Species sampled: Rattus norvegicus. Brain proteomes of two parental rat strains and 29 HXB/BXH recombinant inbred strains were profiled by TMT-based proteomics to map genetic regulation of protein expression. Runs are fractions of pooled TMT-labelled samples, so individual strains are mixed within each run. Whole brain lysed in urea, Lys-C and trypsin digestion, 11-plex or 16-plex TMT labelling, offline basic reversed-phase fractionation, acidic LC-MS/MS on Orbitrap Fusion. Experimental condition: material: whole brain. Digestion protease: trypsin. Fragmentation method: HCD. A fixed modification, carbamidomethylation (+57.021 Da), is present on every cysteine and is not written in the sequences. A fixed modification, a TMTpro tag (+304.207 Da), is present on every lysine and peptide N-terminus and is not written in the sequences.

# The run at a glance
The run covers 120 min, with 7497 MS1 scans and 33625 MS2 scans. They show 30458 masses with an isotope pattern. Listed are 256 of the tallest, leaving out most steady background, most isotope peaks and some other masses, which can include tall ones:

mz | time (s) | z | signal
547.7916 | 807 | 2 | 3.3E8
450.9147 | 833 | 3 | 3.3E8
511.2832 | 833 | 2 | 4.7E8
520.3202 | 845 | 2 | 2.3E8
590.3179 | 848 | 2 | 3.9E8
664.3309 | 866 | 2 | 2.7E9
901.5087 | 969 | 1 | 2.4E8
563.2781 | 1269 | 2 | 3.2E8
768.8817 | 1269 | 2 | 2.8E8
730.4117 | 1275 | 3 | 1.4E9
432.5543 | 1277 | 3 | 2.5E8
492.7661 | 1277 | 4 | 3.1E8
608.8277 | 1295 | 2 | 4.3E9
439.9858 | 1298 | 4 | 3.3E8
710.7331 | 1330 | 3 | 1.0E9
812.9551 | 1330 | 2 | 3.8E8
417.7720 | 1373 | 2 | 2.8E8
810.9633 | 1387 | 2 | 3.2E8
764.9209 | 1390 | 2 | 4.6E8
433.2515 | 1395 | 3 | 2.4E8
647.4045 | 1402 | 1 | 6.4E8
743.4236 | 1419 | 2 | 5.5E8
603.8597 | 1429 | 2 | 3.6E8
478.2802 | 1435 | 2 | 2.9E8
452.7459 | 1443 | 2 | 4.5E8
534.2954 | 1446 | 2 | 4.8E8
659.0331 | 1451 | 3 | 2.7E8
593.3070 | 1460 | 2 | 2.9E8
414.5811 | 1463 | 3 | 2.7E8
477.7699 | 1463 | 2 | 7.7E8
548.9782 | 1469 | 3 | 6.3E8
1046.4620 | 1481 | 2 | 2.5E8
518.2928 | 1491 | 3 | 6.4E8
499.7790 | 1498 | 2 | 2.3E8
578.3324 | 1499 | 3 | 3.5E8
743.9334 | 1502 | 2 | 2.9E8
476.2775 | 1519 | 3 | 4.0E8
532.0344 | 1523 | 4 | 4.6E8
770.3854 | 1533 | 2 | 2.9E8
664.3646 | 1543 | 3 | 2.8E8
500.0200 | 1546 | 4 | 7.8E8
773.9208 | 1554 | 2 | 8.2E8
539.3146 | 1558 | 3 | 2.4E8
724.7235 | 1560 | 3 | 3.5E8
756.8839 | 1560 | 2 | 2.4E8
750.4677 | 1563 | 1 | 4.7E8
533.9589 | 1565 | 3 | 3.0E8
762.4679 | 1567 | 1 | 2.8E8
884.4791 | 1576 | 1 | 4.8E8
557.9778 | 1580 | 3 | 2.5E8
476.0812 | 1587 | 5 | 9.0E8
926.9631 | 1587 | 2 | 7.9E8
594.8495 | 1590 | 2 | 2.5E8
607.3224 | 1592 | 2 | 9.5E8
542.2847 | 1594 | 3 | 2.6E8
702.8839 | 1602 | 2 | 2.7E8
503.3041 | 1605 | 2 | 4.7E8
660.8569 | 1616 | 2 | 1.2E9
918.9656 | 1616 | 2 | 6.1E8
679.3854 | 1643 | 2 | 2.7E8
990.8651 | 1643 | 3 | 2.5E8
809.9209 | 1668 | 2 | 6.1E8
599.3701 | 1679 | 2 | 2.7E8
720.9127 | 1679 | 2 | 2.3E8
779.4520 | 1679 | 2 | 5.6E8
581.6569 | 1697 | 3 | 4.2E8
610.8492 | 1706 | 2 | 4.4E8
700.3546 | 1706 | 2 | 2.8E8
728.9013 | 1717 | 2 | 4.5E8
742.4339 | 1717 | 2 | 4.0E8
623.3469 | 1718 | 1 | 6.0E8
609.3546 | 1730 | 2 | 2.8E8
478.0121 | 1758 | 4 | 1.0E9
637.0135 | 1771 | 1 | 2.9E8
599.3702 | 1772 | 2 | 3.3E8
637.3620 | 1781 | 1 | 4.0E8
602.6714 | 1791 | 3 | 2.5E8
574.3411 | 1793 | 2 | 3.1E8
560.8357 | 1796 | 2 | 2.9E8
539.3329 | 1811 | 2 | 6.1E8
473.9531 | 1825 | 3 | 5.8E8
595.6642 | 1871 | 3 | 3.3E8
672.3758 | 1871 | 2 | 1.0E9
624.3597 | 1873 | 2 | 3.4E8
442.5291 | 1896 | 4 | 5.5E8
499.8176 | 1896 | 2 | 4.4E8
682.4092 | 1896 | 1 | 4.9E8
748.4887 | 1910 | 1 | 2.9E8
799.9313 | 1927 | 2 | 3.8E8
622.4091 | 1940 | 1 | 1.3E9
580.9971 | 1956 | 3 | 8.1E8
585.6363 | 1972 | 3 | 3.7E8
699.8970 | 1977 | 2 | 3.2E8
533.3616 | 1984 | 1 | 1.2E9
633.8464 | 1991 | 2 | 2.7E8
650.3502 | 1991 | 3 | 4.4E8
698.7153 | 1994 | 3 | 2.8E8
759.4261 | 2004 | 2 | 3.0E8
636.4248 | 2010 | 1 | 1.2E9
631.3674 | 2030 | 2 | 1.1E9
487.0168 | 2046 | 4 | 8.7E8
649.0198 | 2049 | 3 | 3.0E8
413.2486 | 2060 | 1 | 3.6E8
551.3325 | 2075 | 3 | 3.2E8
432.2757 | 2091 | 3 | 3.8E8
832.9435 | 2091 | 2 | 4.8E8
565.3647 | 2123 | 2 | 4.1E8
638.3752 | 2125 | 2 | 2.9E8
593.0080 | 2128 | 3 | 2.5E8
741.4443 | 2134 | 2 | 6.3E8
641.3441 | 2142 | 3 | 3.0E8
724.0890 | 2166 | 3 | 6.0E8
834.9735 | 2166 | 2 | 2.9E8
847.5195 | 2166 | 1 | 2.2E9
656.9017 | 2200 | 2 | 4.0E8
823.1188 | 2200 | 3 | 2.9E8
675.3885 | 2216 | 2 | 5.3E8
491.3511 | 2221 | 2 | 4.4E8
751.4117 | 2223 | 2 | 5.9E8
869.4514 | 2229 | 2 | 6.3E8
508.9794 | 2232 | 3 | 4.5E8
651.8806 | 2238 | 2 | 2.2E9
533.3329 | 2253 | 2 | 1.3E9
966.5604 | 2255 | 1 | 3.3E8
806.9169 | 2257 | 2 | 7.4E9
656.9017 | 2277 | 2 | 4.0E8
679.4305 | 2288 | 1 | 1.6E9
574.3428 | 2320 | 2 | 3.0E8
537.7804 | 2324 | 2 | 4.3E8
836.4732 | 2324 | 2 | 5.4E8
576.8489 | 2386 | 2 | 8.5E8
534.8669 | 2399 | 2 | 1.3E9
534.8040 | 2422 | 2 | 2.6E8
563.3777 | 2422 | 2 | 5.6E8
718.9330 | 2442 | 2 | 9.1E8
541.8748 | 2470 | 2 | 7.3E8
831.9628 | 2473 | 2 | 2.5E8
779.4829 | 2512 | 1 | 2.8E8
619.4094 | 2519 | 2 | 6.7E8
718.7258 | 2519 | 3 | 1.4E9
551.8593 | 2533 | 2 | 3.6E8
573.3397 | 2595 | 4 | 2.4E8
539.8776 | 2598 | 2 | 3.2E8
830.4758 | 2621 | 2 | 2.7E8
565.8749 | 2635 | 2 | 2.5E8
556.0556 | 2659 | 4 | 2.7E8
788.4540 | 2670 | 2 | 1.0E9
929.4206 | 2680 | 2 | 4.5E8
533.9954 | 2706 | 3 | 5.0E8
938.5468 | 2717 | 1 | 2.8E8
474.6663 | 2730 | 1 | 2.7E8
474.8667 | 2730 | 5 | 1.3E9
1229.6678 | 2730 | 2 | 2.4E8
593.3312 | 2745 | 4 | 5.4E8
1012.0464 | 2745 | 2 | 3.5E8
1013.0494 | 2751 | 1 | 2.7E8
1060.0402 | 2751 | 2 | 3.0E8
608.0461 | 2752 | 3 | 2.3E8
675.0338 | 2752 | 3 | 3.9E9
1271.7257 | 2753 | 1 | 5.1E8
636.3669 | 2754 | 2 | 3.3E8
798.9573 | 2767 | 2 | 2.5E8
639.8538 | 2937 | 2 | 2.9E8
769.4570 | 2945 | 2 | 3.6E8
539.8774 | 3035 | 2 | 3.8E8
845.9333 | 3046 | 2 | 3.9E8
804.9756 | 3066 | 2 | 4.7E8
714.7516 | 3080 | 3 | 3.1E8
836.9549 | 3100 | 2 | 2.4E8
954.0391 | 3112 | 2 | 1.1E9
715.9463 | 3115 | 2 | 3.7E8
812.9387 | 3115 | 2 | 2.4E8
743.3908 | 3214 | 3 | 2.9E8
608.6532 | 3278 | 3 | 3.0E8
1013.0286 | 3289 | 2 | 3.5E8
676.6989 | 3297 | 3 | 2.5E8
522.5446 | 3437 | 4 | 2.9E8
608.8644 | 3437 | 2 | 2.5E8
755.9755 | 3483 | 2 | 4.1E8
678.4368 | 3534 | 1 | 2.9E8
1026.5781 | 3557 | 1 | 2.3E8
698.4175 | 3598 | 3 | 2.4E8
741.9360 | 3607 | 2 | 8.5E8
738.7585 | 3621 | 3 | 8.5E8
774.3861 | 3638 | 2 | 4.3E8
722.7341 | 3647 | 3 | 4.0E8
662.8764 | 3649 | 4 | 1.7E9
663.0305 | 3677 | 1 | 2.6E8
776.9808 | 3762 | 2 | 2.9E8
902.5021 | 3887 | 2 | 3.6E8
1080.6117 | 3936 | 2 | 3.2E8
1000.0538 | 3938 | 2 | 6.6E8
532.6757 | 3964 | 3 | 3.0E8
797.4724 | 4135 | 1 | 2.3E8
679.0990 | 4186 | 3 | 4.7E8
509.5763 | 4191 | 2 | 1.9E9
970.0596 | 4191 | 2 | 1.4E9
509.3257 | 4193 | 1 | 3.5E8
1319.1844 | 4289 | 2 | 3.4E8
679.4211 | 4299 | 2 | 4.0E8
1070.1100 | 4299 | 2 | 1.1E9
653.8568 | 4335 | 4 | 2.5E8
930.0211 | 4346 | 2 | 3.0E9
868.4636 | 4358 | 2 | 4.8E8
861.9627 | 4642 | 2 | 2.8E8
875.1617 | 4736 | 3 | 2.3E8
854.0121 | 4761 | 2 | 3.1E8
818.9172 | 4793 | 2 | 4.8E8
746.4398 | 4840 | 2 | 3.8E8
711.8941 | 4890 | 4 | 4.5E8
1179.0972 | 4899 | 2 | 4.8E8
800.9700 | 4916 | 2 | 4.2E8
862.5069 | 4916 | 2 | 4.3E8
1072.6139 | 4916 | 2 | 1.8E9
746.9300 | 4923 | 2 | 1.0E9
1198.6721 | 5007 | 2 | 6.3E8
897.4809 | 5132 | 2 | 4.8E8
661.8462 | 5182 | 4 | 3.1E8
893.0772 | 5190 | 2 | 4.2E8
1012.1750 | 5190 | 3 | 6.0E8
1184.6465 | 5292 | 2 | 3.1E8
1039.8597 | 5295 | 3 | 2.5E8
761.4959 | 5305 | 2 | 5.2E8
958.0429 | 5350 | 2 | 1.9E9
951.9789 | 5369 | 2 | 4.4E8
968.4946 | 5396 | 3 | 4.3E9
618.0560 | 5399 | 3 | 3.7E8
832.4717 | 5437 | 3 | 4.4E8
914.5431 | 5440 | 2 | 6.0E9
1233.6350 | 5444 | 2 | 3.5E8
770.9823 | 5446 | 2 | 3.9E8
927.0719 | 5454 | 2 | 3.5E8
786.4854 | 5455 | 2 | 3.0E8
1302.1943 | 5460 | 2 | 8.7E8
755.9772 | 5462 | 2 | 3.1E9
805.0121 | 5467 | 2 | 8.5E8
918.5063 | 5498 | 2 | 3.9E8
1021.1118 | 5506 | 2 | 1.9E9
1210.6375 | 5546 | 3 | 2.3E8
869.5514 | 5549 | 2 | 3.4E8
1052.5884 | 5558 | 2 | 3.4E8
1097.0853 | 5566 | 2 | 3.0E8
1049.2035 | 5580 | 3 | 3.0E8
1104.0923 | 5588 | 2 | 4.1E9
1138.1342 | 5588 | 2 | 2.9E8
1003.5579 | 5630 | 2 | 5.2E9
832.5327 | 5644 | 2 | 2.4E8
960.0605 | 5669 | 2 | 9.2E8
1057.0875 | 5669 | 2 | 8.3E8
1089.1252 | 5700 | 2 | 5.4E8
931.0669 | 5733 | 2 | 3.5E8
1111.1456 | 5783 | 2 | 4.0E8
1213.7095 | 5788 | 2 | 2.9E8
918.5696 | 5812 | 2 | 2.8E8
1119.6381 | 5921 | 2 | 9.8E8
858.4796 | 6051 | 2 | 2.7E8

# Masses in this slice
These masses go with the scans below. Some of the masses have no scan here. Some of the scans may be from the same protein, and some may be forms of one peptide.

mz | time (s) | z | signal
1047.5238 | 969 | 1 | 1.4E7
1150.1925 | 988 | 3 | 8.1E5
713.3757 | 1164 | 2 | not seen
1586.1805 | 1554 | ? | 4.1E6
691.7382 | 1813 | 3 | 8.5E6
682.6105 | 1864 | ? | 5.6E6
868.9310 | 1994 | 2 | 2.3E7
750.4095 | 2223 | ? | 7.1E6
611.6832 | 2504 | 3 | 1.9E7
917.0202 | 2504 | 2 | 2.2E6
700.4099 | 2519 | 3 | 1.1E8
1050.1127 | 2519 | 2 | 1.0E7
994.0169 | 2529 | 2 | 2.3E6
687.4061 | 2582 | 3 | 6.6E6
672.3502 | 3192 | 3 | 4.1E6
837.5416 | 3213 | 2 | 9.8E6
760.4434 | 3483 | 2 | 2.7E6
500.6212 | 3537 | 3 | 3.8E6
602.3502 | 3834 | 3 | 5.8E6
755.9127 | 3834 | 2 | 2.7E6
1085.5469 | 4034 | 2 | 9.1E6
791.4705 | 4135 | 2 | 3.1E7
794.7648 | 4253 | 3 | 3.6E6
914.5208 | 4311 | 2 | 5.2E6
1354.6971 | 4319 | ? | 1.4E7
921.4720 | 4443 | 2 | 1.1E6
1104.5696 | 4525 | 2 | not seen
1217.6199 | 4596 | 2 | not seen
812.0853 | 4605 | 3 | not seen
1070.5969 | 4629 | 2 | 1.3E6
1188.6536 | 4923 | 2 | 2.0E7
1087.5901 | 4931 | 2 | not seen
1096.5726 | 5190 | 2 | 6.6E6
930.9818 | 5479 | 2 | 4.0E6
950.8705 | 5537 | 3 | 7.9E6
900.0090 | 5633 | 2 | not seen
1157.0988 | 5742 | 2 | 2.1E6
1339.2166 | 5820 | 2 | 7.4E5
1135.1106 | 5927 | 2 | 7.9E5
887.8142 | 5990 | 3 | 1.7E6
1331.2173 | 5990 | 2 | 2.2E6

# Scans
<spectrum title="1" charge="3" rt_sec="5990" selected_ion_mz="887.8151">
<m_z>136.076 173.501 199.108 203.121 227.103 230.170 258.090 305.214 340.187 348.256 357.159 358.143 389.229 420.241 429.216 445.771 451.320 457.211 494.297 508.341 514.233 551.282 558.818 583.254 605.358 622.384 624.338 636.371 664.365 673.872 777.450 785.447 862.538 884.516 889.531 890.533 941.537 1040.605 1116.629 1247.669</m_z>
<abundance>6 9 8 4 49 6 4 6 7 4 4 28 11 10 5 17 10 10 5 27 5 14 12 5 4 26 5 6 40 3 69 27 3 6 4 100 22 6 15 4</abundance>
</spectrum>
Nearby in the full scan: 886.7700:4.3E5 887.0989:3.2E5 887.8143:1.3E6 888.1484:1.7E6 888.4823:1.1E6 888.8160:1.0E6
What each peak is: 451.320 -> y1 +K, 508.341 -> y2 +G, 622.384 -> y3 +N, 785.447 -> y4 +Y, 884.516 -> y5 +V, 941.537 -> y6 +G, 1040.605 -> y7 +V, 420.241 -> b1 +D, 551.282 -> b2 +M, 664.365 -> b3 +I, 777.450 -> b4 +I, 890.533 -> b5 +L, 1116.629 -> b7 +PE, 1247.669 -> b8 +M, 605.358 -> y3-NH3, 636.371 -> a3, 862.538 -> a5, 199.108 -> int. PE-CO, 227.103 -> int. PE, 340.187 -> int. LPE, 358.143 -> int. PEM, 457.211 -> int. PEMV, 514.233 -> int. PEMVG, 136.076 -> immonium Y, 305.214 -> whole tag
Candidate sequences:
* DMIILPEMVGSMVGVYNGK | 0.99

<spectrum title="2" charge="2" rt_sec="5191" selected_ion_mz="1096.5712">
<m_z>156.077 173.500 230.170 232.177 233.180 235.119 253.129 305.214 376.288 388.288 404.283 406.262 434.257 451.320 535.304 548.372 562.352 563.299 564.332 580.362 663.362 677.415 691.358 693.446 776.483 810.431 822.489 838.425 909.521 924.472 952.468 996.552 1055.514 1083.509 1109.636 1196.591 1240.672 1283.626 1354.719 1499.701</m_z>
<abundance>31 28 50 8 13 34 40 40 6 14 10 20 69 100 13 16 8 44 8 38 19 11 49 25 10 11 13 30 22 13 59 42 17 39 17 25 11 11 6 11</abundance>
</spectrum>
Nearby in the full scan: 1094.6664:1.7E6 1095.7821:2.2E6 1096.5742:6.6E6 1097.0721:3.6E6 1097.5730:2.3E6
What each peak is: 451.320 -> y1 +K, 580.362 -> y2 +E, 693.446 -> y3 +L, 822.489 -> y4 +E, 909.521 -> y5 +S, 996.552 -> y6 +S, 1109.636 -> y7 +L, 1240.672 -> y8 +M, 1354.719 -> y9 +N, 434.257 -> b1 +E, 563.299 -> b2 +E, 691.358 -> b3 +Q, 838.425 -> b4 +F, 952.468 -> b5 +N, 1083.509 -> b6 +M, 1196.591 -> b7 +L, 1283.626 -> b8 +S, 1499.701 -> b10 +SE, 562.352 -> y2-H2O, 406.262 -> a1, 535.304 -> a2, 663.362 -> a3, 810.431 -> a4, 924.472 -> a5, 1055.514 -> a6, 305.214 -> whole tag
Candidate sequences:
* EEQFNMLSSELEK | 0.99

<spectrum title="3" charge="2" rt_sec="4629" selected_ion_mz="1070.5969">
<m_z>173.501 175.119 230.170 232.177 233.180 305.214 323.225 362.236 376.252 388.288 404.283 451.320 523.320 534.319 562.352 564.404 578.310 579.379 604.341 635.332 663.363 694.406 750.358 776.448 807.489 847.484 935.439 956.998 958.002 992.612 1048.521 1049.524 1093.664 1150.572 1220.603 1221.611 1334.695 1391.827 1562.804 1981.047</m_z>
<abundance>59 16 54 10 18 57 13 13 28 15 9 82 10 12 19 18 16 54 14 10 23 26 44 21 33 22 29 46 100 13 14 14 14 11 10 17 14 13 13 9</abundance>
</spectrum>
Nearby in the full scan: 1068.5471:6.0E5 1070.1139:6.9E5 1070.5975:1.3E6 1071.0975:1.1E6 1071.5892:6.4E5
What each peak is: 451.320 -> y1 +K, 579.379 -> y2 +Q, 694.406 -> y3 +D, 807.489 -> y4 +L, 362.236 -> b1 +G, 578.310 -> b3 +SE, 635.332 -> b4 +G, 750.358 -> b5 +D, 935.439 -> b7 +GQ, 1048.521 -> b8 +I, 1220.603 -> b10 +TA, 562.352 -> y2-NH3, 305.214 -> whole tag, 1049.524 -> b8 isotope
Candidate sequences:
* GSEGDGQITAILDQK | 0.90

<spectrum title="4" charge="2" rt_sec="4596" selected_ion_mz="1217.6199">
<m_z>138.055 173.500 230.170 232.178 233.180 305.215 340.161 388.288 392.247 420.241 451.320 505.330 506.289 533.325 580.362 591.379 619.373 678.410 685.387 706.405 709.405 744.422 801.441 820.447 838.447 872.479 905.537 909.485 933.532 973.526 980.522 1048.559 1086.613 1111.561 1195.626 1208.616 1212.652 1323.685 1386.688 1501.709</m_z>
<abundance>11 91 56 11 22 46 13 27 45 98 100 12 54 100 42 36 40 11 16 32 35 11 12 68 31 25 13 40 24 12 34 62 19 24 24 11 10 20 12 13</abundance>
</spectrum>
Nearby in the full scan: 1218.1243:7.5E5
What each peak is: 451.320 -> y1 +K, 580.362 -> y2 +E, 709.405 -> y3 +E, 838.447 -> y4 +E, 909.485 -> y5 +A, 980.522 -> y6 +A, 1111.561 -> y7 +M, 1386.688 -> y9 +FQ, 1501.709 -> y10 +D, 392.247 -> b1 +S, 506.289 -> b2 +N, 619.373 -> b3 +L, 706.405 -> b4 +S, 820.447 -> b5 +N, 933.532 -> b6 +I, 1048.559 -> b7 +D, 1195.626 -> b8 +F, 1323.685 -> b9 +Q, 591.379 -> a3, 678.410 -> a4, 905.537 -> a6, 1208.616 -> parent-H2O++, 305.215 -> whole tag
Candidate sequences:
* SNLSNIDFQMAAEEEK | 0.99

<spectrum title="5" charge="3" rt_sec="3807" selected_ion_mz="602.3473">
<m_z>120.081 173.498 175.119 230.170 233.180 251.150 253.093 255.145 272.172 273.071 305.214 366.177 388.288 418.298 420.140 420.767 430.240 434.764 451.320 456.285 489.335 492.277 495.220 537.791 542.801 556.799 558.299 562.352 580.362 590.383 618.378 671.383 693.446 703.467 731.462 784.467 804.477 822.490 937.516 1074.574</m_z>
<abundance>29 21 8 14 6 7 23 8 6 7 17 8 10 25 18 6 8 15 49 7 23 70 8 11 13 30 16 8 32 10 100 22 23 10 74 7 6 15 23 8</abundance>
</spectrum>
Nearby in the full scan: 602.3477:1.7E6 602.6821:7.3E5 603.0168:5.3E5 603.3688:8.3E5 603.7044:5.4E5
What each peak is: 451.320 -> y1 +K, 580.362 -> y2 +E, 693.446 -> y3 +L, 822.490 -> y4 +E, 562.352 -> y2-H2O, 804.477 -> y4-H2O, 305.214 -> whole tag
Candidate sequences:
* HRQEQELEK | 0.90

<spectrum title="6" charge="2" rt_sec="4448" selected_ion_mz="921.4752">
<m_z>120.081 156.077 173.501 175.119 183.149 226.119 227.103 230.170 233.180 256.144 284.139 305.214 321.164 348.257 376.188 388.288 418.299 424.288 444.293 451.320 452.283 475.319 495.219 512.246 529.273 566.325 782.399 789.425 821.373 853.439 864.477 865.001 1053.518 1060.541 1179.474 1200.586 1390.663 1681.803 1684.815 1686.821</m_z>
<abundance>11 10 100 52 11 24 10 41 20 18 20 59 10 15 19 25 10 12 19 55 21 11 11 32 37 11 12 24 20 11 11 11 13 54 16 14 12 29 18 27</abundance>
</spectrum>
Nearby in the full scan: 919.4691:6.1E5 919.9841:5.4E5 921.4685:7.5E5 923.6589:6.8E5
What each peak is: 175.119 -> y1 +R, 529.273 -> y4 +PQE, 789.425 -> y6 +FI, 1060.541 -> y9 +AAE, 1390.663 -> y12 +NTD, 452.283 -> b1 +F, 566.325 -> b2 +N, 782.399 -> b4 +TD, 853.439 -> b5 +A, 1053.518 -> b7 +AE, 1200.586 -> b8 +F, 512.246 -> y4-NH3, 424.288 -> a1, 120.081 -> immonium F, 305.214 -> whole tag
Candidate sequences:
* FNTDAAEFIPQER | 0.99

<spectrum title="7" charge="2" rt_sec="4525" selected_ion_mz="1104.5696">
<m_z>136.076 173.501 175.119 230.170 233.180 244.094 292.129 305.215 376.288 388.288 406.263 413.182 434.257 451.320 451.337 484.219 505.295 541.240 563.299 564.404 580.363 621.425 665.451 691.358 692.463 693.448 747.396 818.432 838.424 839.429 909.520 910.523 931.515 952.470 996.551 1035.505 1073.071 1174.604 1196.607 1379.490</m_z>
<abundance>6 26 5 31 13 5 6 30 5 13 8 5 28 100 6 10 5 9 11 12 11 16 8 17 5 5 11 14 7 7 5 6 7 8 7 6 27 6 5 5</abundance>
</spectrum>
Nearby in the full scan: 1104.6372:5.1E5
Compared with scan 2, the neutral mass is about 16.00 Da heavier. Shared peaks include scan 2's b3, b4, b5, y1, y2, y3, y5 and y6.
What each peak is: 451.320 -> y1 +K, 580.363 -> y2 +E, 693.448 -> y3 +L, 909.520 -> y5 +SE, 996.551 -> y6 +S, 434.257 -> b1 +E, 563.299 -> b2 +E, 691.358 -> b3 +Q, 838.424 -> b4 +F, 952.470 -> b5 +N, 1035.505 -> b6-CH4SO, 406.263 -> a1, 305.215 -> whole tag, 839.429 -> b4 isotope, 910.523 -> y5 isotope
Candidate sequences:
* EEQFNM(+15.99)LSSELEK | 0.99
Further peaks fit a co-eluting peptide: EGQQAIQDQLETLK (2+), giving 564.404 -> y2, 665.451 -> y3, 747.396 -> b4, 818.432 -> b5, 931.515 -> b6, 1174.604 -> b8

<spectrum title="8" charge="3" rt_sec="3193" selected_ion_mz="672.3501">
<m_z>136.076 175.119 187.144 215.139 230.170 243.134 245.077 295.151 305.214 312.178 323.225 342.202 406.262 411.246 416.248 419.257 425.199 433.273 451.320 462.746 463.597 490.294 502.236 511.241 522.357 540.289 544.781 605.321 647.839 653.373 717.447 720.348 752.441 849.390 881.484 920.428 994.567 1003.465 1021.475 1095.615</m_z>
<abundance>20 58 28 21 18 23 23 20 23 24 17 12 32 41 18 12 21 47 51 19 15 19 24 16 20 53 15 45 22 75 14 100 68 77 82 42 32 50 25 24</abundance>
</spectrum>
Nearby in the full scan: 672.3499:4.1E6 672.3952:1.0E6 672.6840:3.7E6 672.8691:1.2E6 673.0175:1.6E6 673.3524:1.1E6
What each peak is: 175.119 -> y1 +R, 312.178 -> y2 +H, 411.246 -> y3 +V, 540.289 -> y4 +E, 653.373 -> y5 +I, 752.441 -> y6 +V, 881.484 -> y7 +E, 994.567 -> y8 +L, 1095.615 -> y9 +T, 433.273 -> b1 +Q, 490.294 -> b2 +G, 605.321 -> b3 +D, 720.348 -> b4 +D, 849.390 -> b5 +E, 920.428 -> b6 +A, 1021.475 -> b7 +T, 295.151 -> y2-NH3, 1003.465 -> b7-H2O, 187.144 -> int. TL-CO, 215.139 -> int. TL, 243.134 -> int. LE, 245.077 -> int. DE, 342.202 -> int. LEV, 305.214 -> whole tag
Candidate sequences:
* QGDDEATLEVIEVHR | 0.99

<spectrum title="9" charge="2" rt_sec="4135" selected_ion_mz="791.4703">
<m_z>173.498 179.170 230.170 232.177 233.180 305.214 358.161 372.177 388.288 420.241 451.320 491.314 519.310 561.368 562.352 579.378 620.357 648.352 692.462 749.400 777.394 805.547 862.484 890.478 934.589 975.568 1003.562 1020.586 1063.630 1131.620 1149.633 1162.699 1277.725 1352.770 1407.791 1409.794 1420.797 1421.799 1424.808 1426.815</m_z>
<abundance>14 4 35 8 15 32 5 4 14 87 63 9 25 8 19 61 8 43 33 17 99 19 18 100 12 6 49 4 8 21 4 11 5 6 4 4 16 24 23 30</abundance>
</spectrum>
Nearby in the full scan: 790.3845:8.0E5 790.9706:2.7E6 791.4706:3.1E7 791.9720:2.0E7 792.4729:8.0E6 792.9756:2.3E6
What each peak is: 451.320 -> y1 +K, 579.378 -> y2 +Q, 692.462 -> y3 +I, 805.547 -> y4 +L, 934.589 -> y5 +E, 1063.630 -> y6 +E, 1162.699 -> y7 +V, 420.241 -> b1 +D, 519.310 -> b2 +V, 648.352 -> b3 +E, 777.394 -> b4 +E, 890.478 -> b5 +L, 1003.562 -> b6 +I, 1131.620 -> b7 +Q, 561.368 -> y2-H2O, 562.352 -> y2-NH3, 491.314 -> a2, 620.357 -> a3, 749.400 -> a4, 862.484 -> a5, 975.568 -> a6, 358.161 -> int. VEE, 372.177 -> int. EEL, 305.214 -> whole tag
Candidate sequences:
* DVEELIQK | 0.99

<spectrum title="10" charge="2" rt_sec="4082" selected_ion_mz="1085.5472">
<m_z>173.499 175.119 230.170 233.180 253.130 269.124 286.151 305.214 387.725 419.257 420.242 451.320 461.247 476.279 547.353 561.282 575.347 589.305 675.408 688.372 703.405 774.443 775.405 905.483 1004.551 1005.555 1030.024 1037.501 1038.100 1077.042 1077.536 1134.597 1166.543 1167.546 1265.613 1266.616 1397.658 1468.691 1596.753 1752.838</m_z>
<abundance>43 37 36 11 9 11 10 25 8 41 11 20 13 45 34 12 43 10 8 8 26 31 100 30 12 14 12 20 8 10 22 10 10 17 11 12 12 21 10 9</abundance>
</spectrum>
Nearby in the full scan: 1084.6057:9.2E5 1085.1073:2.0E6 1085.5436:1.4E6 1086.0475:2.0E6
What each peak is: 175.119 -> y1 +R, 461.247 -> y4 +SAQ, 589.305 -> y5 +Q, 688.372 -> y6 +V, 775.405 -> y7 +S, 1037.501 -> y9 +FD, 1166.543 -> y10 +E, 1265.613 -> y11 +V, 419.257 -> b1 +N, 476.279 -> b2 +G, 575.347 -> b3 +V, 703.405 -> b4 +Q, 774.443 -> b5 +A, 905.483 -> b6 +M, 1004.551 -> b7 +V, 286.151 -> y2-NH3, 547.353 -> a3, 675.408 -> a4, 1077.042 -> parent-NH3++, 305.214 -> whole tag, 1005.555 -> b7 isotope, 1077.536 -> parent-NH3++ isotope, 1266.616 -> y11 isotope
Candidate sequences:
* NGVQAMVEFDSVQSAQR | 0.99

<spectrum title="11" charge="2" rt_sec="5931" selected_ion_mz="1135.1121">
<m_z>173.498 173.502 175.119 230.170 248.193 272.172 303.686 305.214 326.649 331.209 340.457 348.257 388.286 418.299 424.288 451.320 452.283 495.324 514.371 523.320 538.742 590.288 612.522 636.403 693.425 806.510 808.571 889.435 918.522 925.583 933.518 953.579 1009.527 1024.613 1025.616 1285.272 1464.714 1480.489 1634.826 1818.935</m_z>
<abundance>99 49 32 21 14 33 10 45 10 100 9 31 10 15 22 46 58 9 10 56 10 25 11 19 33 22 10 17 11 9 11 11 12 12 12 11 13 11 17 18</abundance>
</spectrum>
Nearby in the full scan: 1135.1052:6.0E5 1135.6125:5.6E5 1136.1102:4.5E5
What each peak is: 175.119 -> y1 +R, 331.209 -> y3 +VG, 590.288 -> y6 +SGD, 889.435 -> y9 +AVE, 452.283 -> b1 +F, 523.320 -> b2 +A, 636.403 -> b3 +L, 693.425 -> b4 +G, 806.510 -> b5 +I, 953.579 -> b6 +F, 1024.613 -> b7 +A, 424.288 -> a1, 495.324 -> a2, 925.583 -> a6, 305.214 -> whole tag, 1025.616 -> b7 isotope
Candidate sequences:
* FALGIFAINEAVESGDVGR | 0.99

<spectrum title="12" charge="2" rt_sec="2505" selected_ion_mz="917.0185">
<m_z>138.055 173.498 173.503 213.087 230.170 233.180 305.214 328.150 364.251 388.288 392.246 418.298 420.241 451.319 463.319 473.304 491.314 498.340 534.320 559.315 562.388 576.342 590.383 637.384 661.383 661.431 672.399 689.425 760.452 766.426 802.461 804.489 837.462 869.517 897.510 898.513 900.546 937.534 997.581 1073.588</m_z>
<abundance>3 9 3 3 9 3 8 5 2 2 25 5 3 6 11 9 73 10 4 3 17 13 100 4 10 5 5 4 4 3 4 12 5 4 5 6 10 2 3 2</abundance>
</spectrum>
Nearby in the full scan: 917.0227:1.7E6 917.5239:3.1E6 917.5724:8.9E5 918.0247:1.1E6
What each peak is: 451.319 -> y1 +K, 637.384 -> y3 +GE, 766.426 -> y4 +E, 837.462 -> y5 +A, 1073.588 -> y7 +HV, 418.298 -> b1 +L, 661.383 -> b3 +QD, 760.452 -> b4 +V, 897.510 -> b5 +H, 869.517 -> a5, 305.214 -> whole tag
Candidate sequences:
* LQDVHVAEGEK | 0.90

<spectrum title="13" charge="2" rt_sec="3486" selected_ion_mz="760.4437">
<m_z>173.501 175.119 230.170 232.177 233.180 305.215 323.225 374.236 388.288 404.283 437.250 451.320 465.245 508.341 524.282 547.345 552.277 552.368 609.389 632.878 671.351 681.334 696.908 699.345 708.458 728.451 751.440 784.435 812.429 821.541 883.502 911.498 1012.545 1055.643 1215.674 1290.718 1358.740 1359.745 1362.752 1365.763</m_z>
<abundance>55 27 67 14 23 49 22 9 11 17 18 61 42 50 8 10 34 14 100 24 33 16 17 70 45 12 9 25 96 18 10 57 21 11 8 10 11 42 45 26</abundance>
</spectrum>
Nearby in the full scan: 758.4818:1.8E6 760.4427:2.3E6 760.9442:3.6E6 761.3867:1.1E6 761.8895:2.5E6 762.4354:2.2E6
What each peak is: 451.320 -> y1 +K, 508.341 -> y2 +G, 609.389 -> y3 +T, 708.458 -> y4 +V, 821.541 -> y5 +L, 1055.643 -> y7 +SF, 465.245 -> b1 +C, 552.277 -> b2 +S, 699.345 -> b3 +F, 812.429 -> b4 +L, 911.498 -> b5 +V, 1012.545 -> b6 +T, 681.334 -> b3-H2O, 437.250 -> a1, 524.282 -> a2, 671.351 -> a3, 784.435 -> a4, 883.502 -> a5, 751.440 -> parent-H2O++, 305.215 -> whole tag
Candidate sequences:
* CSFLVTGK | 0.99

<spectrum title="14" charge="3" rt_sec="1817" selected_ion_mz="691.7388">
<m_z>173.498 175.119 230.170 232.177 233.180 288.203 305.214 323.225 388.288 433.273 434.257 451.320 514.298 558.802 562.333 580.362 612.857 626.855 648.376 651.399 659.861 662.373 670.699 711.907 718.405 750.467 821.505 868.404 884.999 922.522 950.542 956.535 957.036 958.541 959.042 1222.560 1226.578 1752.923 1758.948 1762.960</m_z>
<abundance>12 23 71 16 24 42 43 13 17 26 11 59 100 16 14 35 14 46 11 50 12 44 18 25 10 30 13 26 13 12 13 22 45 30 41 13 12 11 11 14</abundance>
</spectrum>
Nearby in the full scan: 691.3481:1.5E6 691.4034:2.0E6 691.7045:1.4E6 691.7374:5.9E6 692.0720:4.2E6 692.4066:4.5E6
What each peak is: 451.320 -> y1 +K, 580.362 -> y2 +E, 651.399 -> y3 +A, 750.467 -> y4 +V, 821.505 -> y5 +A, 950.542 -> y6 +E, 433.273 -> b1 +Q, 562.333 -> b4++ +KEE, 626.855 -> b5++ +E, 662.373 -> b6++ +A, 711.907 -> b7++ +V, 305.214 -> whole tag
Candidate sequences:
* QKEEEAVAEK | 0.99

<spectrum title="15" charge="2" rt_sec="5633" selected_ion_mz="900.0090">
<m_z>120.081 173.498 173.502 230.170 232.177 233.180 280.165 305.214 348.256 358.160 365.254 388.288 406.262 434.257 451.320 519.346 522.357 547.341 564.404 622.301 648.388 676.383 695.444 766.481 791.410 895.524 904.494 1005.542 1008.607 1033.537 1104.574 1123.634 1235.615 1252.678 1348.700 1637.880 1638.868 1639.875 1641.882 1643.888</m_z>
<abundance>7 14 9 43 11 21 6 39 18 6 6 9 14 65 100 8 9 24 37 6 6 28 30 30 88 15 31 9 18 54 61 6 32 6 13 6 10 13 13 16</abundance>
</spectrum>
What each peak is: 451.320 -> y1 +K, 564.404 -> y2 +I, 695.444 -> y3 +M, 766.481 -> y4 +A, 895.524 -> y5 +E, 1008.607 -> y6 +L, 1123.634 -> y7 +D, 1252.678 -> y8 +E, 434.257 -> b1 +E, 547.341 -> b2 +L, 676.383 -> b3 +E, 791.410 -> b4 +D, 904.494 -> b5 +L, 1033.537 -> b6 +E, 1104.574 -> b7 +A, 1235.615 -> b8 +M, 1348.700 -> b9 +I, 406.262 -> a1, 519.346 -> a2, 648.388 -> a3, 1005.542 -> a6, 358.160 -> int. LED, 305.214 -> whole tag
Candidate sequences:
* ELEDLEAMIK | 0.99

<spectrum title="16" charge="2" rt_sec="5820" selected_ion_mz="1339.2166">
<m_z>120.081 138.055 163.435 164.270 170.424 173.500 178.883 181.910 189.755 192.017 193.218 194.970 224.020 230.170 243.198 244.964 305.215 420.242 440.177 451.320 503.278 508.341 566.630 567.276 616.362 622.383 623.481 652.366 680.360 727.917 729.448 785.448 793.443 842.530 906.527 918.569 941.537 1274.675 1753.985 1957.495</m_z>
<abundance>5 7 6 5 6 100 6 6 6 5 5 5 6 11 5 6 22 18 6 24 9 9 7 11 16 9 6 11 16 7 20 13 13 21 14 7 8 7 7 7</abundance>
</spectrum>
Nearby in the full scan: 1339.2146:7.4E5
Against scan 1, this peptide measures about 16.00 Da heavier. Shared peaks include scan 1's b1, y1, y2, y3, y4 and y6. Shifted by that mass: scan 1's b2 to 567.276, b3 to 680.360, b4 to 793.443, b5 to 906.527.
What each peak is: 451.320 -> y1 +K, 508.341 -> y2 +G, 622.383 -> y3 +N, 785.448 -> y4 +Y, 941.537 -> y6 +GV, 420.242 -> b1 +D, 567.276 -> b2 +M(+15.99), 680.360 -> b3 +I, 793.443 -> b4 +I, 906.527 -> b5 +L, 503.278 -> b2-CH4SO, 616.362 -> b3-CH4SO, 729.448 -> b4-CH4SO, 842.530 -> b5-CH4SO, 652.366 -> a3, 305.215 -> whole tag
Candidate sequences:
* DM(+15.99)IILPEMVGSMVGVYNGK | 0.99

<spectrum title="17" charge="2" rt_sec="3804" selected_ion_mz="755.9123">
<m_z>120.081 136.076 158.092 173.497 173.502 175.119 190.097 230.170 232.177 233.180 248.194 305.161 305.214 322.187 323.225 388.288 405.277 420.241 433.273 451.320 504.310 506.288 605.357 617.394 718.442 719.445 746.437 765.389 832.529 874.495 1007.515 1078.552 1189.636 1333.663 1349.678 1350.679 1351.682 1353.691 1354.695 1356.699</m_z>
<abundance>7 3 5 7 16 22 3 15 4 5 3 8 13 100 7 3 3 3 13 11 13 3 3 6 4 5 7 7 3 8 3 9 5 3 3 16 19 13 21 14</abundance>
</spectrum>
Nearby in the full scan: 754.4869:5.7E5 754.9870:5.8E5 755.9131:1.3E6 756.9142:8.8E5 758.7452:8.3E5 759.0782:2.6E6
What each peak is: 175.119 -> y1 +R, 322.187 -> y2 +F, 765.389 -> y6, 1007.515 -> y8 +LE, 1078.552 -> y9 +A, 433.273 -> b1 +Q, 504.310 -> b2 +A, 617.394 -> b3 +L, 746.437 -> b4 +E, 874.495 -> b5 +Q, 1189.636 -> b8 +ISD, 158.092 -> y1-NH3, 305.161 -> y2-NH3, 405.277 -> a1, 718.442 -> a4, 120.081 -> immonium F, 305.214 -> whole tag
Candidate sequences:
* QALEQISDFR | 0.99

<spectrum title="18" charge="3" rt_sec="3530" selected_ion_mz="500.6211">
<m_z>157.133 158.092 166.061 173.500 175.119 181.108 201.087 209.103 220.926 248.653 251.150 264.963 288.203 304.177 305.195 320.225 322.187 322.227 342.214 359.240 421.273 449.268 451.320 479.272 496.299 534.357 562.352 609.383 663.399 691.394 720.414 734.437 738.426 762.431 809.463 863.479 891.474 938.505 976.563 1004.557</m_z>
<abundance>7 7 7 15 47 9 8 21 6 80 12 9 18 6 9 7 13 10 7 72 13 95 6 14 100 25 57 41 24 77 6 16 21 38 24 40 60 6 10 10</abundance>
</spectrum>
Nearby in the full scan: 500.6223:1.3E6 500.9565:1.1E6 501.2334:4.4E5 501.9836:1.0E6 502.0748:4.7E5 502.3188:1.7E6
What each peak is: no ion series assigned
Candidate sequences: no confident match

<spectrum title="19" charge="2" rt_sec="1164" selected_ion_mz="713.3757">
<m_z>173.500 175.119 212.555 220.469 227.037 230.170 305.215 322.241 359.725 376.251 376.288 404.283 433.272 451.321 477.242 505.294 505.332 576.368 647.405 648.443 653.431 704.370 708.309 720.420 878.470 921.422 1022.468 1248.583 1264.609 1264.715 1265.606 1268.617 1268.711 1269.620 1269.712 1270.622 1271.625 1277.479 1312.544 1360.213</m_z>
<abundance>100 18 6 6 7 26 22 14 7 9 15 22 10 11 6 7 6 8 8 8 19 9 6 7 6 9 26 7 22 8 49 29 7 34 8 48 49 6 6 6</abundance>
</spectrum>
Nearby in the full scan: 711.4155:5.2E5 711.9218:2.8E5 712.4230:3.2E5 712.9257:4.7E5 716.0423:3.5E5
What each peak is: 175.119 -> y1 +R, 477.242 -> y5, 708.309 -> y7 +CA, 921.422 -> y10 +AAA, 1022.468 -> y11 +T, 404.283 -> b1 +V, 505.332 -> b2 +T, 576.368 -> b3 +A, 647.405 -> b4 +A, 878.470 -> b6 +AC, 376.288 -> a1, 704.370 -> parent-H2O++, 305.215 -> whole tag
Candidate sequences:
* VTAAACAGASSR | 0.99

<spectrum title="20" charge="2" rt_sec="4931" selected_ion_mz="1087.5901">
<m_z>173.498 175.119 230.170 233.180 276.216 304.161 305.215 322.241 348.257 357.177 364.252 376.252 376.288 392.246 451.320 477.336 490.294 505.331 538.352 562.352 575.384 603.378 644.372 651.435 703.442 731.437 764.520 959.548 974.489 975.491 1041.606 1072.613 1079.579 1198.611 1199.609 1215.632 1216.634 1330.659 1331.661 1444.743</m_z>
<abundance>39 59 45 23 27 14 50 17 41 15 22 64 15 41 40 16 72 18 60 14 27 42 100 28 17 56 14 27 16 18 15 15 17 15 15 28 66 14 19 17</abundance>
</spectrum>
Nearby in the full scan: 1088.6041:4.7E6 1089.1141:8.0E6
What each peak is: 175.119 -> y1 +R, 304.161 -> y2 +E, 644.372 -> y5 +LNL, 974.489 -> y8 +NTD, 1215.632 -> y10 +QI, 1330.659 -> y11 +D, 376.252 -> b1 +A, 490.294 -> b2 +N, 603.378 -> b3 +L, 731.437 -> b4 +Q, 959.548 -> b6 +ID, 1198.611 -> y10-NH3, 348.257 -> a1, 575.384 -> a3, 703.442 -> a4, 357.177 -> int. QID, 305.215 -> whole tag, 975.491 -> y8 isotope, 1199.609 -> y10-NH3 isotope, 1331.661 -> y11 isotope
Candidate sequences:
* ANLQIDQINTDLNLER | 0.99

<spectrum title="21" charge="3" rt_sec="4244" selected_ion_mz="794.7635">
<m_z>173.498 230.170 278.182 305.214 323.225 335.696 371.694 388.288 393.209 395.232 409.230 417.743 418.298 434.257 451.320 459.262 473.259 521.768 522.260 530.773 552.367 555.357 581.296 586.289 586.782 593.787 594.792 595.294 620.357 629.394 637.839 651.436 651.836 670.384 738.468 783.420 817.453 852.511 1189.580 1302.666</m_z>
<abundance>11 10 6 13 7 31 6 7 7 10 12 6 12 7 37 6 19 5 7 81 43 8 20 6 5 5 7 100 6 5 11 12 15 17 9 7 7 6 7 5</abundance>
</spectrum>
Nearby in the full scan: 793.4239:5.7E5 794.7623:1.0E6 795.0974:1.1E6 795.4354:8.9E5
What each peak is: 451.320 -> y1 +K, 552.367 -> y2 +T, 651.436 -> y3 +V, 738.468 -> y4 +S, 852.511 -> y5 +N, 783.420 -> y11++, 418.298 -> b1 +L, 555.357 -> b2 +H, 278.182 -> b2++, 670.384 -> b3 +D, 335.696 -> b3++, 817.453 -> b4 +F, 409.230 -> b4++, 473.259 -> b5++ +Q, 530.773 -> b6++ +D, 1189.580 -> b7 +E, 595.294 -> b7++, 1302.666 -> b8 +I, 651.836 -> b8++, 521.768 -> b6-H2O++, 522.260 -> b6-NH3++, 586.289 -> b7-H2O++, 586.782 -> b7-NH3++, 305.214 -> whole tag
Candidate sequences:
* LHDFQDEIVENSVTK | 0.99

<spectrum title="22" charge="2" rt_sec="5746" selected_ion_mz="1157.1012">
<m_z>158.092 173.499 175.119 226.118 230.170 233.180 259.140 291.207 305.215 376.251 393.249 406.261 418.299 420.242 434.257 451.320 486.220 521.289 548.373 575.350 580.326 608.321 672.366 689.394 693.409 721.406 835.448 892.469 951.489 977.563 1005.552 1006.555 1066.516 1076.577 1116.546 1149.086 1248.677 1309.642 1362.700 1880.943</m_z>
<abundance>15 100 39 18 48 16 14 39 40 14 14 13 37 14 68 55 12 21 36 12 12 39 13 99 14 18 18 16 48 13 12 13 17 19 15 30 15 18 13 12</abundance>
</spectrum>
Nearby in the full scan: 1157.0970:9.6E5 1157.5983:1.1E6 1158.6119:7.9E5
What each peak is: 175.119 -> y1 +R, 575.350 -> y5, 689.394 -> y6 +N, 951.489 -> y8 +FD, 1066.516 -> y9 +D, 434.257 -> b1 +E, 521.289 -> b2 +S, 608.321 -> b3 +S, 721.406 -> b4 +I, 835.448 -> b5 +N, 892.469 -> b6 +G, 1005.552 -> b7 +L, 1362.700 -> b10 +LED, 158.092 -> y1-NH3, 259.140 -> y2-NH3, 672.366 -> y6-NH3, 406.261 -> a1, 580.326 -> a3, 693.409 -> a4, 977.563 -> a7, 305.215 -> whole tag, 1006.555 -> b7 isotope
Candidate sequences:
* ESSINGLLEDFDNISVTR | 0.99

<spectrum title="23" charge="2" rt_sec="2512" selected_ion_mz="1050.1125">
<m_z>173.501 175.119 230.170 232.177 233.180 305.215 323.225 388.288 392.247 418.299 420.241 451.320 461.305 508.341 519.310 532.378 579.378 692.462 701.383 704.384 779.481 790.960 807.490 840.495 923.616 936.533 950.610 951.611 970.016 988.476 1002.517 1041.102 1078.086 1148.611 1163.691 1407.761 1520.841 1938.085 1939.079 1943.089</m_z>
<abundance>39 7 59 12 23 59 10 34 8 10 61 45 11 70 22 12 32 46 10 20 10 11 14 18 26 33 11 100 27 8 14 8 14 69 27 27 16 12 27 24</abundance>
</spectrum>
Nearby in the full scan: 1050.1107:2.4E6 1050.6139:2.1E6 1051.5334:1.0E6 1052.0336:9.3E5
What each peak is: 451.320 -> y1 +K, 508.341 -> y2 +G, 579.378 -> y3 +A, 692.462 -> y4 +L, 807.490 -> y5 +D, 936.533 -> y6 +E, 1148.611 -> y8 +PD, 790.960 -> y9++ +K, 840.495 -> y10++ +V, 420.241 -> b1 +D, 519.310 -> b2 +V, 951.611 -> b3 +K, 1163.691 -> b5 +PD, 1407.761 -> b7 +ED, 704.384 -> b7++, 1520.841 -> b8 +L, 392.247 -> a1, 923.616 -> a3, 1041.102 -> parent-H2O++, 532.378 -> int. VK, 305.215 -> whole tag
Candidate sequences:
* DVKPDEDLAGK | 0.99

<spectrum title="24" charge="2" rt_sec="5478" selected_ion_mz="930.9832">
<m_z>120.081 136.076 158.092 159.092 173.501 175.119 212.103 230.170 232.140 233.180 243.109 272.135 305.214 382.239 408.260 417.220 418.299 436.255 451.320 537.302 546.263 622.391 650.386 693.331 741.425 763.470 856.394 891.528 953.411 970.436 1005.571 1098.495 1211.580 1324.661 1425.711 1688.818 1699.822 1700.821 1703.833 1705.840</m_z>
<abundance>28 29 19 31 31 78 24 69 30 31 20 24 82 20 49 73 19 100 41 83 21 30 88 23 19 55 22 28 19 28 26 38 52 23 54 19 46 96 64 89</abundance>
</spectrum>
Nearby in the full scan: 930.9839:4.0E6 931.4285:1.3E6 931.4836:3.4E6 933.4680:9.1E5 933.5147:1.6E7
What each peak is: 175.119 -> y1 +R, 417.220 -> y3 +QN, 546.263 -> y4 +E, 693.331 -> y5 +F, 856.394 -> y6 +Y, 970.436 -> y7 +N, 1098.495 -> y8 +Q, 1211.580 -> y9 +L, 1324.661 -> y10 +I, 1425.711 -> y11 +T, 436.255 -> b1 +M, 537.302 -> b2 +T, 650.386 -> b3 +I, 763.470 -> b4 +L, 891.528 -> b5 +Q, 1005.571 -> b6 +N, 158.092 -> y1-NH3, 272.135 -> y2-NH3, 953.411 -> y7-NH3, 408.260 -> a1, 622.391 -> a3, 243.109 -> int. QN, 120.081 -> immonium F, 136.076 -> immonium Y, 305.214 -> whole tag
Candidate sequences:
* MTILQNYFEQNR | 0.99

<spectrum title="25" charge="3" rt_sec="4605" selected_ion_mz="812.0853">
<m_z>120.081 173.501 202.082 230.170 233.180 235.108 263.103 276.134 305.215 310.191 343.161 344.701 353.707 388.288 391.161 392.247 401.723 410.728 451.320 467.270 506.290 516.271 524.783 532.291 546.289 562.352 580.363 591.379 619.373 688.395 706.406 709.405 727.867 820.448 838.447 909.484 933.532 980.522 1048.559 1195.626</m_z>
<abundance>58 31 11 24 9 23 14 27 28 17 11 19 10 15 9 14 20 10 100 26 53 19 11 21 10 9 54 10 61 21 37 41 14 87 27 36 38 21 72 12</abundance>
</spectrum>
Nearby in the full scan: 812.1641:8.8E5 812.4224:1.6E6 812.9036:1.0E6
Same neutral mass as scan 4, at another charge and at about the same time. Shared peaks include scan 4's b7, b8, y1, y2, y3, y4, y5 and y6.
What each peak is: 451.320 -> y1 +K, 580.363 -> y2 +E, 709.405 -> y3 +E, 838.447 -> y4 +E, 909.484 -> y5 +A, 980.522 -> y6 +A, 392.247 -> b1 +S, 506.290 -> b2 +N, 619.373 -> b3 +L, 706.406 -> b4 +S, 820.448 -> b5 +N, 933.532 -> b6 +I, 1048.559 -> b7 +D, 1195.626 -> b8 +F, 562.352 -> y2-H2O, 688.395 -> b4-H2O, 591.379 -> a3, 202.082 -> int. SN, 235.108 -> int. DF-CO, 263.103 -> int. DF, 276.134 -> int. FQ, 343.161 -> int. NID, 391.161 -> int. DFQ, 120.081 -> immonium F, 305.215 -> whole tag
Candidate sequences:
* SNLSNIDFQMAAEEEK | 0.99

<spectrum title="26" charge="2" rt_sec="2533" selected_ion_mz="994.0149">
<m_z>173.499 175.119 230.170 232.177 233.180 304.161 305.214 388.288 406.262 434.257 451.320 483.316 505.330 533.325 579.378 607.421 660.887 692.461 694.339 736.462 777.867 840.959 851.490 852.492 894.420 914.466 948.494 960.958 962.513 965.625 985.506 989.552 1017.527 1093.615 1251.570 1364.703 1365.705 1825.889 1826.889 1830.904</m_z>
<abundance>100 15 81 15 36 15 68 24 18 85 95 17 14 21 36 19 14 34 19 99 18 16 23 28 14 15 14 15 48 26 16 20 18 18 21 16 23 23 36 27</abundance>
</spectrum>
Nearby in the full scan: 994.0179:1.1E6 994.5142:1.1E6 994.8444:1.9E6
What each peak is: 451.320 -> y1 +K, 607.421 -> y2 +R, 736.462 -> y3 +E, 851.490 -> y4 +D, 1093.615 -> y6 +LE, 434.257 -> b1 +E, 694.339 -> b3 +ME, 894.420 -> b5 +AE, 1251.570 -> b8 +LED, 962.513 -> y5-H2O, 406.262 -> a1, 985.506 -> parent-NH3++, 305.214 -> whole tag
Candidate sequences:
* EMEAELEDERK | 0.99

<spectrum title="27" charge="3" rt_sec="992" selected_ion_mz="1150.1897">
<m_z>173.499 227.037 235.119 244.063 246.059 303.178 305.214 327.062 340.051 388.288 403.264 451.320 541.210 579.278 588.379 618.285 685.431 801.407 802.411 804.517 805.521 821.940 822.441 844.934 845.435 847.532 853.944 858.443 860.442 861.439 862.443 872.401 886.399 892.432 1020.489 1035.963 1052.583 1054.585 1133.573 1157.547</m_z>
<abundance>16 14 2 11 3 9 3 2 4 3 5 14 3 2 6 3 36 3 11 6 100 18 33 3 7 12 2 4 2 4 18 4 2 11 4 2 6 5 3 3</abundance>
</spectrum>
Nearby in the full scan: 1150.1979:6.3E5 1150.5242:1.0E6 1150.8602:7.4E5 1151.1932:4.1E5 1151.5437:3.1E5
What each peak is: 451.320 -> y1 +K, 588.379 -> y2 +H, 685.431 -> y3 +P, 892.432 -> b6, 1020.489 -> b7 +Q, 1157.547 -> b8 +H, 579.278 -> b8++, 886.399 -> b18++, 1035.963 -> b23++, 305.214 -> whole tag
Candidate sequences:
* TENAGDQHGGGGGGGSGAAGGGGGENYDDPHK | 0.90

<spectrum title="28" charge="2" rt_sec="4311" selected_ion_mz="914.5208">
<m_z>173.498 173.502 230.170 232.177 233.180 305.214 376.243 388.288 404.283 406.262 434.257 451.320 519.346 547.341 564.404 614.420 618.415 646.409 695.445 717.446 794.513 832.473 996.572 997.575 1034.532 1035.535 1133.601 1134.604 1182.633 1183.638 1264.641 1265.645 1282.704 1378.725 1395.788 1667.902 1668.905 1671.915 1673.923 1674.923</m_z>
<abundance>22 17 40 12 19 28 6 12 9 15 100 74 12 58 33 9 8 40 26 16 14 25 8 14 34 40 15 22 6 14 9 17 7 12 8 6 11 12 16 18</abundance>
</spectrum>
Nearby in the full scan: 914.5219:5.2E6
What each peak is: 451.320 -> y1 +K, 564.404 -> y2 +L, 695.445 -> y3 +M, 794.513 -> y4 +V, 996.572 -> y6 +SD, 1182.633 -> y8 +AD, 434.257 -> b1 +E, 547.341 -> b2 +I, 646.409 -> b3 +V, 717.446 -> b4 +A, 832.473 -> b5 +D, 1034.532 -> b7 +SD, 1133.601 -> b8 +V, 1264.641 -> b9 +M, 406.262 -> a1, 519.346 -> a2, 618.415 -> a3, 305.214 -> whole tag, 1035.535 -> b7 isotope
Candidate sequences:
* EIVADSDVMLK | 0.99

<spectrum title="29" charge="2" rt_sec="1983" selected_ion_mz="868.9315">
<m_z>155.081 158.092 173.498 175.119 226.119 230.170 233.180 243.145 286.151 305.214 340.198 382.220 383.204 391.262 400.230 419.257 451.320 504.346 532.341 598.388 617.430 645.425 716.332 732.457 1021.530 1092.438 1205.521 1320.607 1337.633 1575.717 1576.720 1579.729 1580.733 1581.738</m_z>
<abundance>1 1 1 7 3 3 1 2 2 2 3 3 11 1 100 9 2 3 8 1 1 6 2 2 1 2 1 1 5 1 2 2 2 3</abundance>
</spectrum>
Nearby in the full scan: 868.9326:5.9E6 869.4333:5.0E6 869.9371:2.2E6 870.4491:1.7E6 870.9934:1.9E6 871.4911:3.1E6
What each peak is: 175.119 -> y1 +R, 400.230 -> y4 +PGA, 716.332 -> y7 +NSD, 1092.438 -> y10 +SCE, 1205.521 -> y11 +L, 419.257 -> b1 +N, 532.341 -> b2 +L, 645.425 -> b3 +L, 732.457 -> b4 +S, 1021.530 -> b6 +CE, 1337.633 -> b9 +NSD, 158.092 -> y1-NH3, 286.151 -> y3-NH3, 382.220 -> y4-H2O, 383.204 -> y4-NH3, 1320.607 -> b9-NH3, 391.262 -> a1, 504.346 -> a2, 617.430 -> a3, 155.081 -> int. PG, 226.119 -> int. PGA, 305.214 -> whole tag
Candidate sequences:
* NLLSCENSDPGAR | 0.99

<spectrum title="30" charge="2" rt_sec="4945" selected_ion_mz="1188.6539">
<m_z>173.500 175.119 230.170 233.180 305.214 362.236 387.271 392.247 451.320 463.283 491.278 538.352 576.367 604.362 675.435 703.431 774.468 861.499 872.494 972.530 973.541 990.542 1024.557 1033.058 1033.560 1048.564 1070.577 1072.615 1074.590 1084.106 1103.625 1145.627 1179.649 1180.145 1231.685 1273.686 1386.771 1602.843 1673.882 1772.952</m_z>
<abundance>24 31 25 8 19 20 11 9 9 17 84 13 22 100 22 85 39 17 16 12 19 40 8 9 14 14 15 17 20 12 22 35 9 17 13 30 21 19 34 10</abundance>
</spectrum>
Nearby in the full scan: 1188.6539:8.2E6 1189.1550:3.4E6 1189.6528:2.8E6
What each peak is: 175.119 -> y1 +R, 387.271 -> y3 +LV, 872.494 -> y8, 973.541 -> y9 +T, 1074.590 -> y10 +T, 1145.627 -> y11 +A, 1273.686 -> y12 +Q, 1386.771 -> y13 +I, 1602.843 -> y15 +SE, 1673.882 -> y16 +A, 1772.952 -> y17 +V, 362.236 -> b1 +G, 491.278 -> b2 +E, 604.362 -> b3 +L, 703.431 -> b4 +V, 774.468 -> b5 +A, 861.499 -> b6 +S, 990.542 -> b7 +E, 1103.625 -> b8 +I, 1231.685 -> b9 +Q, 972.530 -> b7-H2O, 463.283 -> a2, 576.367 -> a3, 675.435 -> a4, 1179.649 -> parent-H2O++, 1180.145 -> parent-NH3++, 305.214 -> whole tag
Candidate sequences:
* GELVASEIQATTGNSQVLVR | 0.99

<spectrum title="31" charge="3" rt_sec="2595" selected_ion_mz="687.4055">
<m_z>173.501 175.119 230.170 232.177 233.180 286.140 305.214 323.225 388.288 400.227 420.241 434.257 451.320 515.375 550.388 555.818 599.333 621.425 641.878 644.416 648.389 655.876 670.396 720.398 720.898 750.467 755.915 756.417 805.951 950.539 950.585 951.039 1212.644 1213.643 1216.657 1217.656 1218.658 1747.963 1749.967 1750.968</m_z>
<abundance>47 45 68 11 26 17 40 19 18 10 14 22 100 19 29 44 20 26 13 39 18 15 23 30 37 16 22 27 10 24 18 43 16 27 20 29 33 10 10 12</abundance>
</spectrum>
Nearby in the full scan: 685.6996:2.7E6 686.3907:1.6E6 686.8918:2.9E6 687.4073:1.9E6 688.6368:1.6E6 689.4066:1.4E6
What each peak is: 451.320 -> y1 +K, 550.388 -> y2 +V, 621.425 -> y3 +A, 750.467 -> y4 +E, 950.585 -> y6 +SL, 434.257 -> b1 +E, 555.818 -> b4++ +KED, 599.333 -> b5++ +S, 655.876 -> b6++ +L, 720.398 -> b7++ +E, 755.915 -> b8++ +A, 305.214 -> whole tag, 720.898 -> b7++ isotope, 756.417 -> b8++ isotope
Candidate sequences:
* EKEDSLEAVK | 0.99

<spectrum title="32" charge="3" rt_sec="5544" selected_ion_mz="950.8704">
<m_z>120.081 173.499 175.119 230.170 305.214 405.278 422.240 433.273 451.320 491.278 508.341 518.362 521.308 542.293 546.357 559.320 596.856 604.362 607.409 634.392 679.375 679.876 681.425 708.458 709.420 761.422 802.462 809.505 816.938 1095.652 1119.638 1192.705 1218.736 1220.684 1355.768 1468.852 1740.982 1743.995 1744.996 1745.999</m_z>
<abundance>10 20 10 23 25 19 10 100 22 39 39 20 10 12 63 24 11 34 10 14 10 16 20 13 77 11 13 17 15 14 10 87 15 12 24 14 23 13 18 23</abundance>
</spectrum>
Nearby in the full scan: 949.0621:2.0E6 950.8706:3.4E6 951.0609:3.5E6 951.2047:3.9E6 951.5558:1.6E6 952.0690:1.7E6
What each peak is: 451.320 -> y1 +K, 508.341 -> y2 +G, 607.409 -> y3 +V, 708.458 -> y4 +T, 809.505 -> y5 +T, 1218.736 -> y9, 491.278 -> b2 +AD, 604.362 -> b3 +L, 802.462 -> b5 +PT, 1119.638 -> b8 +LGF, 1220.684 -> b9 +T, 679.375 -> b10++ +H, 816.938 -> b12++ +FQ, 120.081 -> immonium F, 305.214 -> whole tag, 679.876 -> b10++ isotope
Candidate sequences:
* ADLPTLGFTHFQPAQLTTVGK | 0.99
Further peaks fit a co-eluting peptide: QIYPPINVLPSLSR (2+), giving 175.119 -> y1, 546.357 -> b2, 559.320 -> y5, 709.420 -> b3, 1095.652 -> y10, 1192.705 -> y11, 1355.768 -> y12, 1468.852 -> y13

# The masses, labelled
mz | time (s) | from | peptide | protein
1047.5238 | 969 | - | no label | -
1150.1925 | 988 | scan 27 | TENAGDQHGGGGGGGSGAAGGGGGENYDDPHK | Hnrnpl
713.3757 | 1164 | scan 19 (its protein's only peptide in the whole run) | VTAAACAGASSR | Prr36 (rests on one peptide)
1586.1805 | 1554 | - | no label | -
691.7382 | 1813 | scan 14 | QKEEEAVAEK | Map9
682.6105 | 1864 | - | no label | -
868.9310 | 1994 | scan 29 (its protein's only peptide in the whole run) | NLLSCENSDPGAR | Gad1 (rests on one peptide)
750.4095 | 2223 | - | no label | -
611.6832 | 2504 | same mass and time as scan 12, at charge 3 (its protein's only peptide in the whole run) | LQDVHVAEGEK | Mylk (rests on one peptide)
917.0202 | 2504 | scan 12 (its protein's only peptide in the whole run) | LQDVHVAEGEK | Mylk (rests on one peptide)
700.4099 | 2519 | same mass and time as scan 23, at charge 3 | DVKPDEDLAGK | Srcin1
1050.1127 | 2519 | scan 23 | DVKPDEDLAGK | Srcin1
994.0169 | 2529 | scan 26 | EMEAELEDERK | Myh9
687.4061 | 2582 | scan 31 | EKEDSLEAVK | Clip1
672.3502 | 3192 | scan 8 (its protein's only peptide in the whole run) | QGDDEATLEVIEVHR | Htr1a (rests on one peptide)
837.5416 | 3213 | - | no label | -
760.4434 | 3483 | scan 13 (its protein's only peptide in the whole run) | CSFLVTGK | Mdga2 (rests on one peptide)
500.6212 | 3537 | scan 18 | no label | -
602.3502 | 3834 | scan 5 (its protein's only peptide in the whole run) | HRQEQELEK | Hdac4 (rests on one peptide)
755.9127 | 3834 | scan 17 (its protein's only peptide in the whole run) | QALEQISDFR | Grid2 (rests on one peptide)
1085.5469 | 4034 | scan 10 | NGVQAMVEFDSVQSAQR | Hnrnpl
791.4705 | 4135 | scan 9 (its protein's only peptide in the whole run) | DVEELIQK | Pakap (rests on one peptide)
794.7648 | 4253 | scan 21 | LHDFQDEIVENSVTK | Rnf20
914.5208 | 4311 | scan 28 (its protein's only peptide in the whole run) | EIVADSDVMLK | Nt5c3a (rests on one peptide)
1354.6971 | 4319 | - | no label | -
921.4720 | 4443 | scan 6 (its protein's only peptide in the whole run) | FNTDAAEFIPQER | Nfx1 (rests on one peptide)
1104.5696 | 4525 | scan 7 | EEQFNM(+15.99)LSSELEK | Clip1
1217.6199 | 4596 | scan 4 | SNLSNIDFQMAAEEEK | Adsl
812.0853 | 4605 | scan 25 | SNLSNIDFQMAAEEEK | Adsl
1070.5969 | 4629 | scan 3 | GSEGDGQITAILDQK | Rufy3
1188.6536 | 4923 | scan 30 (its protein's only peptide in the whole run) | GELVASEIQATTGNSQVLVR | Rdh11 (rests on one peptide)
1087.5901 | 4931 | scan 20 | ANLQIDQINTDLNLER | Myh9
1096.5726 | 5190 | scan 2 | EEQFNMLSSELEK | Clip1
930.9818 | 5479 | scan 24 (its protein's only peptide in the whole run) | MTILQNYFEQNR | Atp6v1g1 (rests on one peptide)
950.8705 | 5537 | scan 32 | ADLPTLGFTHFQPAQLTTVGK | Adsl
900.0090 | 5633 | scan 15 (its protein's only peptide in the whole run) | ELEDLEAMIK | Prpf40a (rests on one peptide)
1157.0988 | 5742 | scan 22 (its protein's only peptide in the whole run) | ESSINGLLEDFDNISVTR | Pak5 (rests on one peptide)
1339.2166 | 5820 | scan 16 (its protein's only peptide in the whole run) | DM(+15.99)IILPEMVGSMVGVYNGK | Rps15 (rests on one peptide)
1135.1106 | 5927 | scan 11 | FALGIFAINEAVESGDVGR | Iqgap1
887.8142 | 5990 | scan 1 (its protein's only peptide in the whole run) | DMIILPEMVGSMVGVYNGK | Rps15 (rests on one peptide)
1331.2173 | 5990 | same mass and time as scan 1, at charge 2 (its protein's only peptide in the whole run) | DMIILPEMVGSMVGVYNGK | Rps15 (rests on one peptide)

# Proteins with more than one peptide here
- Scans 2, 7 and 31: 2 peptides of CAP-Gly domain-containing linker protein 1 (Clip1, Q9JK25). These scans cover residues 693-702 and 758-770 of its 1320 residues.
- Scans 4, 25 and 32: 2 peptides of Adenylosuccinate lyase (Adsl, A6HSY1). These scans cover residues 67-82 and 150-170 of its 484 residues.
- Scans 10 and 27: 2 peptides of Heterogeneous nuclear ribonucleoprotein L (Hnrnpl, F1LQ48). These scans cover residues 63-94 and 227-243 of its 623 residues.
- Scans 20 and 26: 2 peptides of Myosin-9 (Myh9, Q62812). These scans cover residues 1594-1604 and 1756-1771 of its 1961 residues.